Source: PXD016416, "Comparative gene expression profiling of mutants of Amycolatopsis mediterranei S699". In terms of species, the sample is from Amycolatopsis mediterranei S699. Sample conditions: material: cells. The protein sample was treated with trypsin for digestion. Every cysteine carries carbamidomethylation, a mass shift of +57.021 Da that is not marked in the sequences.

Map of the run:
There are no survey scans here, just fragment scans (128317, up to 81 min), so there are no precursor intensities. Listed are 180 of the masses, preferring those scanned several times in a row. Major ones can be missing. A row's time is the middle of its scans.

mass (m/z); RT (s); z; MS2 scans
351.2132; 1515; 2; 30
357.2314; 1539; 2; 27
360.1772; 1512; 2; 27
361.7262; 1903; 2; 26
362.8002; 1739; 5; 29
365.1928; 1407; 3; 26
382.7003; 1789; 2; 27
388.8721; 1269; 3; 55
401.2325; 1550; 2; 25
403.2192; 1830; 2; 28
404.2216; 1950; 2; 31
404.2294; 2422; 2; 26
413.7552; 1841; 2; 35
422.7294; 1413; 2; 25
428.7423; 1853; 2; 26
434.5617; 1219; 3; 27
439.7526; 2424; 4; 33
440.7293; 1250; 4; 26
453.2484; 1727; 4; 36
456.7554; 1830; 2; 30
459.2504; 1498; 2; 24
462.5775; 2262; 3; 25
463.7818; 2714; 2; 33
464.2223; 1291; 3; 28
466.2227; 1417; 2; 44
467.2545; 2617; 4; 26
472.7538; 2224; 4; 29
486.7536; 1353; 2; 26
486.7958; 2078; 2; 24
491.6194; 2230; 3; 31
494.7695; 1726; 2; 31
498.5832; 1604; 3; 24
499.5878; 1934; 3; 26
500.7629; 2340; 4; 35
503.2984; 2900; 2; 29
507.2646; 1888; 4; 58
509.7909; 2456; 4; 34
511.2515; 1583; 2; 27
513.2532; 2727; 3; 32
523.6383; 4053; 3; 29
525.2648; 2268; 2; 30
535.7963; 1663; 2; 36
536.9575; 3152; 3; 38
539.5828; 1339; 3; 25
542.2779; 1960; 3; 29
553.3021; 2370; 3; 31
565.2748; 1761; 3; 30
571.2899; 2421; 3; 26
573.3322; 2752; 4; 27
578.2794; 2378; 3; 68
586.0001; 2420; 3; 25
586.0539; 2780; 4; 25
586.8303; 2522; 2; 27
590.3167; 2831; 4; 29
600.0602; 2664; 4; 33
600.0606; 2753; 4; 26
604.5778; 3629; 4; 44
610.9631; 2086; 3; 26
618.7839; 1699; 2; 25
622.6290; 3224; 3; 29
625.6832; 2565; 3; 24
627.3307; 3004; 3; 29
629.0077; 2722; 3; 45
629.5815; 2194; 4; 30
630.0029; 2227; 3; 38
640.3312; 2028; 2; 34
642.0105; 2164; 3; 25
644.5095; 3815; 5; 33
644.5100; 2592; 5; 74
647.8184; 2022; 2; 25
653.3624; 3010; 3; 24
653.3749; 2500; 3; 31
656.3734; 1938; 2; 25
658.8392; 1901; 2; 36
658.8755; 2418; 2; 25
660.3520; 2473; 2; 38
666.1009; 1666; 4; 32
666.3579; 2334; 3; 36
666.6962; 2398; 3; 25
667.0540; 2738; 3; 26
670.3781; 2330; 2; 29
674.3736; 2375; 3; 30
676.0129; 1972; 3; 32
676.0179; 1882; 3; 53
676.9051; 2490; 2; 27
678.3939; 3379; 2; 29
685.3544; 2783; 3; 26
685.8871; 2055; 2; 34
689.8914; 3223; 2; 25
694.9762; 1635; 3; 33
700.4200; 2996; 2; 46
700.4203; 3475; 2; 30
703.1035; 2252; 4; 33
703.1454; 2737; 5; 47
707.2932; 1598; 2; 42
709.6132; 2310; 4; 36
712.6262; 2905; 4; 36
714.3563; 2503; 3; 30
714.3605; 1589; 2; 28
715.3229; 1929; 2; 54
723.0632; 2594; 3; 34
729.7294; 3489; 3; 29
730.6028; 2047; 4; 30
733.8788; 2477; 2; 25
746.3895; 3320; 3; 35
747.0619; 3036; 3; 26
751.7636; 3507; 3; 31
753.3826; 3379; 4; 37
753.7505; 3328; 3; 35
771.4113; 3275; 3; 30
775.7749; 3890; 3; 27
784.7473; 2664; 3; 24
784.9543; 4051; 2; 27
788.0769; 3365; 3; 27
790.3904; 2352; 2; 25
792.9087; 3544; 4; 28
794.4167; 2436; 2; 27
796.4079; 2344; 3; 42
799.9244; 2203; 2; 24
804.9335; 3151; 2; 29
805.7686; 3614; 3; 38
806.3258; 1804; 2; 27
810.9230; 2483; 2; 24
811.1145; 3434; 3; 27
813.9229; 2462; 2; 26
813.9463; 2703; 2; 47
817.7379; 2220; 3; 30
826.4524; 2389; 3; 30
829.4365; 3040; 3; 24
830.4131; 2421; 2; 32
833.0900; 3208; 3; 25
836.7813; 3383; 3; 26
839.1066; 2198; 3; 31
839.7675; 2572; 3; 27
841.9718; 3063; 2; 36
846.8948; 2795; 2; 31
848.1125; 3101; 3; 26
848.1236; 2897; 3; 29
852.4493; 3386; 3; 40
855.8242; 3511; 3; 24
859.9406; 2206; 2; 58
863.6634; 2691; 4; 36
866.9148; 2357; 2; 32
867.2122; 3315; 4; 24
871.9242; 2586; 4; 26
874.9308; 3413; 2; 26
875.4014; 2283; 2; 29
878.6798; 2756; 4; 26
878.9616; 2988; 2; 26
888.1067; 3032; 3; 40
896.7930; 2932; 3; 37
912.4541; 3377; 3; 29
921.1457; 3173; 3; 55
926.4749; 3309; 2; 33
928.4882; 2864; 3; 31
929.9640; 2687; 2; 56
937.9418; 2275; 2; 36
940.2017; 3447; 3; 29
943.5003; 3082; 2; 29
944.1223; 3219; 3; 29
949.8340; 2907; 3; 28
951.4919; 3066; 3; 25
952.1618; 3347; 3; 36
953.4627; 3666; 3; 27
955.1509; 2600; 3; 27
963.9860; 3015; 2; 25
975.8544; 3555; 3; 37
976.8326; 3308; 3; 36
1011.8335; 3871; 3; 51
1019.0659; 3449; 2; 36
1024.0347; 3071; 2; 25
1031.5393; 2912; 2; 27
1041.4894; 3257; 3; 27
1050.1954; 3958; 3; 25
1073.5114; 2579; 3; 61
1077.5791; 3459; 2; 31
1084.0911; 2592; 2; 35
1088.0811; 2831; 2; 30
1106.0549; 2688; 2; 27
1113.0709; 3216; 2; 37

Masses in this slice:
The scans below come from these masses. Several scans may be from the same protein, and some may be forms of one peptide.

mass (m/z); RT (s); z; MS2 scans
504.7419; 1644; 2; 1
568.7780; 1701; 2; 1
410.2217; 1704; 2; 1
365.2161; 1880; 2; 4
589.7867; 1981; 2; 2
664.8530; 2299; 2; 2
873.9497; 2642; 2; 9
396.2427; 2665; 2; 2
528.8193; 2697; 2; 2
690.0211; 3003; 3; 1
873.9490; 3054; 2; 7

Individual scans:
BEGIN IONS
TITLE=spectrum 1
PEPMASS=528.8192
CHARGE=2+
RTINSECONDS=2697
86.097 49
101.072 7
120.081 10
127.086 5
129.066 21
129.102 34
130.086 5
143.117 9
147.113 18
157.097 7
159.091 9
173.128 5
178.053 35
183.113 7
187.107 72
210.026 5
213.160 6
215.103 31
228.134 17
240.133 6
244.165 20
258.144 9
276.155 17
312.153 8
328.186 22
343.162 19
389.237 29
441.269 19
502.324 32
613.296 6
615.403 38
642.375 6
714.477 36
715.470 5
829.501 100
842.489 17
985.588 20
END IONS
Top hit: AGVDVLLLEK (prob. 0.99)
Ions assigned:
Imm-L/I	86.097
a(2)	101.072
b(2)	129.066
y(1)-H2O	129.102
y(1)-NH3	130.086
y(1)	147.113
internal-GV	157.097
internal-VD-CO	187.107
internal-VL	213.160
internal-VD	215.103
b(3)	228.134
y(2)-H2O	258.144
y(2)	276.155
internal-DVL	328.186
b(4)	343.162
y(3)	389.237
internal-DVLL	441.269
y(4)	502.324
y(5)	615.403
y(6)	714.477
y(7)	829.501
y(9)	985.588

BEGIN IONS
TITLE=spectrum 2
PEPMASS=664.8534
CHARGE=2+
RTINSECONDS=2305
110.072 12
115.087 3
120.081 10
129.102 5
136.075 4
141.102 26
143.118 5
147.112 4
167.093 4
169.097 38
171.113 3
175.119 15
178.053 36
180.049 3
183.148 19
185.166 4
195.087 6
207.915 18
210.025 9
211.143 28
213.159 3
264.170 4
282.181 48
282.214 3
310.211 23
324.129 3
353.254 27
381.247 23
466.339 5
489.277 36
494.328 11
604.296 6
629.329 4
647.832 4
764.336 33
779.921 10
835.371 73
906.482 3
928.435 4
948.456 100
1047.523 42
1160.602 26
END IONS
Top hit: APLVLACDGVSAR (prob. 0.99)
Ions assigned:
a(2)	141.102
b(2)	169.097
y(1)	175.119
internal-PL-CO	183.148
internal-LV-CO	185.166
internal-PL	211.143
internal-LV	213.159
b(3)-H2O	264.170
b(3)	282.181
internal-PLV	310.211
a(4)	353.254
b(4)	381.247
a(5)	466.339
y(5)	489.277
b(5)	494.328
y(6)	604.296
y(12)(2+)	629.329
y(7)	764.336
y(8)	835.371
y(9)	948.456
y(10)	1047.523
y(11)	1160.602

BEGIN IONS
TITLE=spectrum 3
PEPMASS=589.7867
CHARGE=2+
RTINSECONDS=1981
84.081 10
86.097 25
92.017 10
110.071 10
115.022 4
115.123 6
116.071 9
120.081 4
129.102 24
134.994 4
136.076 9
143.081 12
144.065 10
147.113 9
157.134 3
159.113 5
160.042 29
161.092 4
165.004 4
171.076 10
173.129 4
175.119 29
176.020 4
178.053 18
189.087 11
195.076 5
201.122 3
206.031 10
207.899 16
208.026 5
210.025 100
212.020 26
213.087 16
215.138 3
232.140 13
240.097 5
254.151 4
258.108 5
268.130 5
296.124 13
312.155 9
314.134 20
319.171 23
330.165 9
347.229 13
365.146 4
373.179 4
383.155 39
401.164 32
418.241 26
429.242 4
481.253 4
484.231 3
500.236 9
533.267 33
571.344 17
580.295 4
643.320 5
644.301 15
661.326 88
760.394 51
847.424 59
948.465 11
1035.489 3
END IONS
Top hit: (ac)-TSTSVQDVSGR (prob. 0.99)
Ions assigned:
a(1)	116.071
b(1)	144.065
internal-ST-CO	161.092
internal-ST-H2O	171.076
y(1)	175.119
internal-ST	189.087
b(2)-H2O	213.087
y(2)	232.140
b(3)-H2O	314.134
y(3)	319.171
b(4)-H2O	401.164
y(4)	418.241
b(5)-H2O	500.236
y(5)	533.267
y(6)-H2O	643.320
y(6)-NH3	644.301
y(6)	661.326
y(7)	760.394
y(8)	847.424
y(9)	948.465

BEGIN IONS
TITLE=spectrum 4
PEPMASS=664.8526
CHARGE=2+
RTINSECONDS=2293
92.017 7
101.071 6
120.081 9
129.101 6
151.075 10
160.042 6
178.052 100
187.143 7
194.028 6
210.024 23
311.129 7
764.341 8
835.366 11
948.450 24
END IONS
Same precursor as scan 2 and at about the same time. Shared peaks include scan 2's y(7), y(8) and y(9).
Top hit: APLVLACDGVSAR (prob. 0.90)
Ions assigned:
y(7)	764.341
y(8)	835.366
y(9)	948.450

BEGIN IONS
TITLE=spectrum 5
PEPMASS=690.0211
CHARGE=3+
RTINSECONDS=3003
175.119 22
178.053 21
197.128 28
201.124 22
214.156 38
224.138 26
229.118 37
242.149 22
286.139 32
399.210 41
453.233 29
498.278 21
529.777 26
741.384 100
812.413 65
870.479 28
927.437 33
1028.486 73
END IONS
Top hit: QLIDLGIDTATDAGWVHSR (prob. 0.90)
Ions assigned:
y(1)	175.119
internal-ID-CO	201.124
a(2)	214.156
b(2)-H2O	224.138
internal-ID	229.118
b(2)	242.149
internal-DLG	286.139
y(3)	399.210
b(4)-NH3	453.233
y(4)	498.278
y(6)	741.384
y(7)	812.413
y(8)	927.437
y(9)	1028.486

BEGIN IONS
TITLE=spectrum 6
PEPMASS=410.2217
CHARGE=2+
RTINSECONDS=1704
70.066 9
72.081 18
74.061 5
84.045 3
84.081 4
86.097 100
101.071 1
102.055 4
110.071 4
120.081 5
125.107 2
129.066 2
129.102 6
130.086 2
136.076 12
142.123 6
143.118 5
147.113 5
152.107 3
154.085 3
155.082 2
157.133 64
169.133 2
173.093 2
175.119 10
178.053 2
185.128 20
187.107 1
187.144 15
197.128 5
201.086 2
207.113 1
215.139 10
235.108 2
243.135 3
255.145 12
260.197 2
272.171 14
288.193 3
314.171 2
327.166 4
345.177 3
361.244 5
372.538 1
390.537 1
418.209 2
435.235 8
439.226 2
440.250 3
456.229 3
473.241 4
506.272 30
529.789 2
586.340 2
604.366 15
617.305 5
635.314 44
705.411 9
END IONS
Top hit: ALEAYPR (prob. 0.99)
Ions assigned:
Imm-P	70.066
Imm-E-H2O	84.045
Imm-L/I	86.097
Imm-E	102.055
Imm-Y	136.076
a(2)	157.133
internal-EA-CO	173.093
y(1)	175.119
b(2)	185.128
internal-EA	201.086
internal-AY-CO	207.113
internal-LE-CO	215.139
internal-AY	235.108
internal-LE	243.135
y(2)-NH3	255.145
y(2)	272.171
b(3)	314.171
y(3)-NH3	418.209
y(3)	435.235
y(4)	506.272
y(5)-H2O	617.305
y(5)	635.314

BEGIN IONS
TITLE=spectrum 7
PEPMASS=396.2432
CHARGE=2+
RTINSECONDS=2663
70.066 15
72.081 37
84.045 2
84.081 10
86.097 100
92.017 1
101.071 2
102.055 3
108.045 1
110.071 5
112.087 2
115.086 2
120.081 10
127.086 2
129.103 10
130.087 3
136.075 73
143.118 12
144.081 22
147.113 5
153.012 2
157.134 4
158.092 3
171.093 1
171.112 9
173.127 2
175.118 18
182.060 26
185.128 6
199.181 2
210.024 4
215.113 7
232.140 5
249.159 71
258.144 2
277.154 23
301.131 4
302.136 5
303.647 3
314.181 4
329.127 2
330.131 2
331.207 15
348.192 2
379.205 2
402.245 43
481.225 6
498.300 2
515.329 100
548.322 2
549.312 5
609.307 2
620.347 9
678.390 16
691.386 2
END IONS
Top hit: LYLAVGR (prob. 0.99)
Ions assigned:
Imm-V	72.081
Imm-L/I	86.097
Imm-R-NH3	112.087
Imm-Y	136.075
internal-AV-CO	143.118
internal-LA-CO	157.134
y(1)-NH3	158.092
internal-AV	171.112
y(1)	175.118
internal-LA	185.128
y(2)-NH3	215.113
y(2)	232.140
a(2)	249.159
b(2)	277.154
y(3)-NH3	314.181
y(3)	331.207
internal-YLA	348.192
y(4)	402.245
y(5)-NH3	498.300
y(5)	515.329
y(6)	678.390

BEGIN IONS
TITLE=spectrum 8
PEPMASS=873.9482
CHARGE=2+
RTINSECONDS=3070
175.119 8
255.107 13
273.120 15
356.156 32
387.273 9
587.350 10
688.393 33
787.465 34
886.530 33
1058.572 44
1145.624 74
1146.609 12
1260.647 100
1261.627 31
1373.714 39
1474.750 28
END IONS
Top hit: NGTTLDSGDVVTAELVR (prob. 0.99)
Ions assigned:
y(1)	175.119
b(3)-H2O	255.107
b(3)	273.120
b(4)-H2O	356.156
y(3)	387.273
y(5)	587.350
y(6)	688.393
y(7)	787.465
y(8)	886.530
y(10)	1058.572
y(11)	1145.624
y(12)	1260.647
y(13)	1373.714
y(14)	1474.750

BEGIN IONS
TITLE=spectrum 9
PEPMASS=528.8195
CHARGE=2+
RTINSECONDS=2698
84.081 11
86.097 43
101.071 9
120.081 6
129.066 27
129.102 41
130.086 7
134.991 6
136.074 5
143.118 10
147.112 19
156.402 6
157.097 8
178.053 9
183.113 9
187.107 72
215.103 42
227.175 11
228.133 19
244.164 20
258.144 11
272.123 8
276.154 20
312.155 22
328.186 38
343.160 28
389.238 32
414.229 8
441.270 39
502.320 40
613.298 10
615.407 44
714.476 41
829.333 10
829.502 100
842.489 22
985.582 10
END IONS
Same precursor as scan 1 and at about the same time. The peaks in common include that scan's y(1), y(2), y(3), y(4), y(5), y(6), y(7) and y(9).
Top hit: AGVDVLLLEK (prob. 0.99)
Ions assigned:
Imm-K-NH3	84.081
Imm-L/I	86.097
a(2)	101.071
b(2)	129.066
y(1)-H2O	129.102
y(1)-NH3	130.086
y(1)	147.112
internal-GV	157.097
internal-VD-CO	187.107
internal-VD	215.103
internal-LL	227.175
b(3)	228.133
y(2)-H2O	258.144
internal-GVD	272.123
y(2)	276.154
internal-DVL	328.186
b(4)	343.160
y(3)	389.238
internal-DVLL	441.270
y(4)	502.320
y(5)	615.407
y(6)	714.476
y(7)	829.502
y(9)	985.582

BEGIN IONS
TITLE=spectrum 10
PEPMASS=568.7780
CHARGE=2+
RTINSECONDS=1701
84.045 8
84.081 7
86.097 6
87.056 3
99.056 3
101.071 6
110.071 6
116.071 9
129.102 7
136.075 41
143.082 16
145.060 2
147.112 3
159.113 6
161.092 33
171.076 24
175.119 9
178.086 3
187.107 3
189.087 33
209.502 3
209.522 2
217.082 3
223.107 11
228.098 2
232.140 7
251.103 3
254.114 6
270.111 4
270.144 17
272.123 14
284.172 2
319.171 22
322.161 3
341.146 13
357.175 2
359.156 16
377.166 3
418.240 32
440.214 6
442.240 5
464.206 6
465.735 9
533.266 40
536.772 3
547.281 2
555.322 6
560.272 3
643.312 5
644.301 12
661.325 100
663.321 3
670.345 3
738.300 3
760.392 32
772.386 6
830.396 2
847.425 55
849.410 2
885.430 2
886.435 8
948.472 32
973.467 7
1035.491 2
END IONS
Relative to scan 3, the neutral mass is about 42.02 Da lighter. The peaks in common include scan 3's y(2), y(3), y(4), y(5), y(6), y(7), y(8) and y(9).
Top hit: TSTSVQDVSGR (prob. 0.90)
Ions assigned:
Imm-Q-NH3	84.045
Imm-Q	101.071
internal-SG	145.060
internal-SV-CO	159.113
a(2)	161.092
b(2)-H2O	171.076
y(1)	175.119
internal-SV	187.107
b(2)	189.087
y(2)	232.140
b(3)-H2O	272.123
y(3)	319.171
y(6)-H2O(2+)	322.161
b(4)-H2O	359.156
b(4)	377.166
y(4)	418.240
y(9)-H2O(2+)	465.735
y(5)	533.266
precursor-NH3(2+)	560.272
y(6)-H2O	643.312
y(6)-NH3	644.301
y(6)	661.325
y(7)	760.392
y(8)-NH3	830.396
y(8)	847.425
y(9)	948.472

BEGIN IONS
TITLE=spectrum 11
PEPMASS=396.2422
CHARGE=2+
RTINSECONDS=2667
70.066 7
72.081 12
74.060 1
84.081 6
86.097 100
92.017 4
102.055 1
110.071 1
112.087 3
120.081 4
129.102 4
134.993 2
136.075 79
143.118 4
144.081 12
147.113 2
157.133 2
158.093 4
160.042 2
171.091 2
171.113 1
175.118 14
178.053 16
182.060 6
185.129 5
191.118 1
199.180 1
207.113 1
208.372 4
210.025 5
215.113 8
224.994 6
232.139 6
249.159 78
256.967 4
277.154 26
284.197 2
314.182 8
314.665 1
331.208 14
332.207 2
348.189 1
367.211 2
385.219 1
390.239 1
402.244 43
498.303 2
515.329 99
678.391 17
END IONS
Same precursor as scan 7 and at about the same time. Recurring here: that scan's b(2), y(1), y(2), y(3), y(4), y(5) and y(6).
Top hit: LYLAVGR (prob. 0.99)
Ions assigned:
Imm-V	72.081
Imm-L/I	86.097
Imm-R-NH3	112.087
Imm-Y	136.075
internal-AV-CO	143.118
internal-LA-CO	157.133
y(1)-NH3	158.093
internal-AV	171.113
y(1)	175.118
internal-LA	185.129
y(2)-NH3	215.113
y(2)	232.139
a(2)	249.159
b(2)	277.154
internal-LAV	284.197
y(3)-NH3	314.182
y(3)	331.208
internal-YLA	348.189
y(4)-NH3	385.219
b(3)	390.239
y(4)	402.244
y(5)-NH3	498.303
y(5)	515.329
y(6)	678.391

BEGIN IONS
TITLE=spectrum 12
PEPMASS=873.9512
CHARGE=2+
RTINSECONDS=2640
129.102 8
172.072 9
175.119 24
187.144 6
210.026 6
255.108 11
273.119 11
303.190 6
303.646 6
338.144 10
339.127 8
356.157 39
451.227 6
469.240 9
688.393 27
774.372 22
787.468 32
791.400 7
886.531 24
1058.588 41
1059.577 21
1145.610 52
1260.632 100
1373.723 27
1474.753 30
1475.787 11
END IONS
Same precursor as scan 8, but 7 min earlier. Shared peaks include that scan's y(6), y(7), y(8), y(10), y(11), y(12), y(13) and y(14).
Top hit: NGTTLDSGDVVTAELVR (prob. 0.99)
Ions assigned:
b(2)	172.072
y(1)	175.119
b(3)-H2O	255.108
b(3)	273.119
b(4)-H2O	356.157
b(5)-H2O	469.240
y(6)	688.393
y(7)	787.468
y(8)	886.531
y(10)	1058.588
y(11)	1145.610
y(12)	1260.632
y(13)	1373.723
y(14)	1474.753

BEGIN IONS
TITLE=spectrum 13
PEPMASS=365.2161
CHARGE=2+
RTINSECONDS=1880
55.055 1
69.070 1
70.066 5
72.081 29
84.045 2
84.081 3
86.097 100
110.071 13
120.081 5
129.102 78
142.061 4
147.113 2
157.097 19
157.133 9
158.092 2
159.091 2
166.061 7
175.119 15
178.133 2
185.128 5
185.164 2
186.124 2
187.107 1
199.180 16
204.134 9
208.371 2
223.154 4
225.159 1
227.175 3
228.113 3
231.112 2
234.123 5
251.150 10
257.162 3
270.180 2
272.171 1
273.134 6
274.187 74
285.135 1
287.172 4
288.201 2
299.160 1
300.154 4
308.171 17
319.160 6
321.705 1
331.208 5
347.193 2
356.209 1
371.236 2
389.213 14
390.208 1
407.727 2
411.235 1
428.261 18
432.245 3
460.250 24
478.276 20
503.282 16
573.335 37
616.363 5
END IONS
Top hit: GVLADVR (prob. 0.95)
Ions assigned:
Imm-V	72.081
Imm-L/I	86.097
a(2)	129.102
b(2)	157.097
internal-LA-CO	157.133
y(1)-NH3	158.092
y(1)	175.119
internal-LA	185.128
y(2)-NH3	257.162
b(3)	270.180
y(2)	274.187
y(5)(2+)	287.172
internal-LAD	300.154
precursor-H2O(2+)	356.209
y(3)	389.213
y(4)	460.250
y(5)	573.335
Probably mixed in: IIALDGK, 2+, precursor 365.23. Ions: y(1) 147.113, y(2) 204.134, b(2) 227.175, y(3) 319.160, y(4) 432.245, y(5) 503.282, y(6) 616.363

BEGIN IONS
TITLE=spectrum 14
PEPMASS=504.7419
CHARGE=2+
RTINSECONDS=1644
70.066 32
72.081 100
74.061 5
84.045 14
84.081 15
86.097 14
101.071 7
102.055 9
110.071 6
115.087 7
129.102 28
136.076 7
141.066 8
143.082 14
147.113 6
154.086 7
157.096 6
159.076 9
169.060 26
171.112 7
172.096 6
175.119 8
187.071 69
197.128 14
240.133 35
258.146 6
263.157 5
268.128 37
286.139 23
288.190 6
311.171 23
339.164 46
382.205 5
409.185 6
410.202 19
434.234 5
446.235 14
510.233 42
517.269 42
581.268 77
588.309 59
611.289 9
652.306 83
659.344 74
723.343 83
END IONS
Top hit: EGVAAATM(ox)SR (prob. 0.99)
Ions assigned:
Imm-V	72.081
Imm-T	74.061
Imm-E-H2O	84.045
a(1)	102.055
internal-AA-CO	115.087
internal-GV-CO	129.102
internal-AA	143.082
internal-GV	157.096
a(2)	159.076
b(2)-H2O	169.060
internal-VA	171.112
y(1)	175.119
b(2)	187.071
a(3)	258.146
b(3)-H2O	268.128
b(3)	286.139
b(4)-H2O	339.164
y(3)	409.185
b(5)-H2O	410.202
y(4)-CH4SO	446.235
y(4)	510.233
y(5)-CH4SO	517.269
y(5)	581.268
y(6)-CH4SO	588.309
y(6)	652.306
y(7)-CH4SO	659.344
y(7)	723.343

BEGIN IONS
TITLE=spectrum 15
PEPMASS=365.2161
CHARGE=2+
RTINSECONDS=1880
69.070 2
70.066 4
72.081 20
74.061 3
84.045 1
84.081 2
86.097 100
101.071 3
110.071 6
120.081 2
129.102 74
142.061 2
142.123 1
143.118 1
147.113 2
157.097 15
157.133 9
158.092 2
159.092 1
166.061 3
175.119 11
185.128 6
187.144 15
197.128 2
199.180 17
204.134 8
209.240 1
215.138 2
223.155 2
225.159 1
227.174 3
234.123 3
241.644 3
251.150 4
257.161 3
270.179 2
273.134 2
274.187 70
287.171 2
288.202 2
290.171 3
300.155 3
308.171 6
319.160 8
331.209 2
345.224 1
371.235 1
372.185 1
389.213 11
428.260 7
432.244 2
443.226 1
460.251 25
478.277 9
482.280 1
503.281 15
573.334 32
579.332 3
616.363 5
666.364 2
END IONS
The same precursor as scan 13 and at about the same time. Shared peaks include scan 13's b(2), b(3), y(1), y(2), y(3), y(4), y(5) and y(5)(2+).
Top hit: GVLADVR (prob. 0.98)
Ions assigned:
Imm-V	72.081
Imm-L/I	86.097
a(2)	129.102
b(2)	157.097
internal-LA-CO	157.133
y(1)-NH3	158.092
y(1)	175.119
internal-LA	185.128
y(2)-NH3	257.161
b(3)	270.179
y(2)	274.187
y(5)(2+)	287.171
internal-LAD	300.155
y(3)-NH3	372.185
y(3)	389.213
y(4)-NH3	443.226
y(4)	460.251
y(5)	573.334
Probably mixed in: IIALDGK, 2+, precursor 365.23. Ions: y(1) 147.113, y(2) 204.134, b(2) 227.174, y(3) 319.160, y(4) 432.244, y(5) 503.281, y(6) 616.363

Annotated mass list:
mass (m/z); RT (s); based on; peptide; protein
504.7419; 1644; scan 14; EGVAAATM(ox)SR; MarR family transcriptional regulator (A0A9R0P6S3)
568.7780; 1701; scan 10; TSTSVQDVSGR; MarR family transcriptional regulator (A0A9R0P6S3)
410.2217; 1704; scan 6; ALEAYPR; Electron transfer oxidoreductase (A0A9R0U5Y2)
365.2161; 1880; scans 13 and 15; GVLADVR; Malate synthase (A0A9R0NTN0)
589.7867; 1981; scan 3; (ac)-TSTSVQDVSGR; MarR family transcriptional regulator (A0A9R0P6S3)
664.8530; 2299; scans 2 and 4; APLVLACDGVSAR; Electron transfer oxidoreductase (A0A9R0U5Y2)
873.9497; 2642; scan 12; NGTTLDSGDVVTAELVR; Malate synthase (A0A9R0NTN0)
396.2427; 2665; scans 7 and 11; LYLAVGR; MarR family transcriptional regulator (A0A9R0P6S3)
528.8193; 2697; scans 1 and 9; AGVDVLLLEK; Electron transfer oxidoreductase (A0A9R0U5Y2)
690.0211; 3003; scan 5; QLIDLGIDTATDAGWVHSR; Electron transfer oxidoreductase (A0A9R0U5Y2)
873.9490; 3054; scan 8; NGTTLDSGDVVTAELVR; Malate synthase (A0A9R0NTN0)

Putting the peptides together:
- Scans 1, 2, 4, 5, 6 and 9: 4 peptides of Electron transfer oxidoreductase (RAM_02660, A0A9R0U5Y2). These scans cover residues 8-17, 37-55, 138-150 and 325-331 of its 405 residues.
- Scans 3, 7, 10, 11 and 14: 3 peptides of MarR family transcriptional regulator (RAM_44015, A0A9R0P6S3). These scans cover residues 2-19 and 58-67 of its 142 residues.
- Scans 8, 12, 13 and 15: 2 peptides of Malate synthase (RAM_09695, A0A9R0NTN0). These scans cover residues 461-484 of its 525 residues.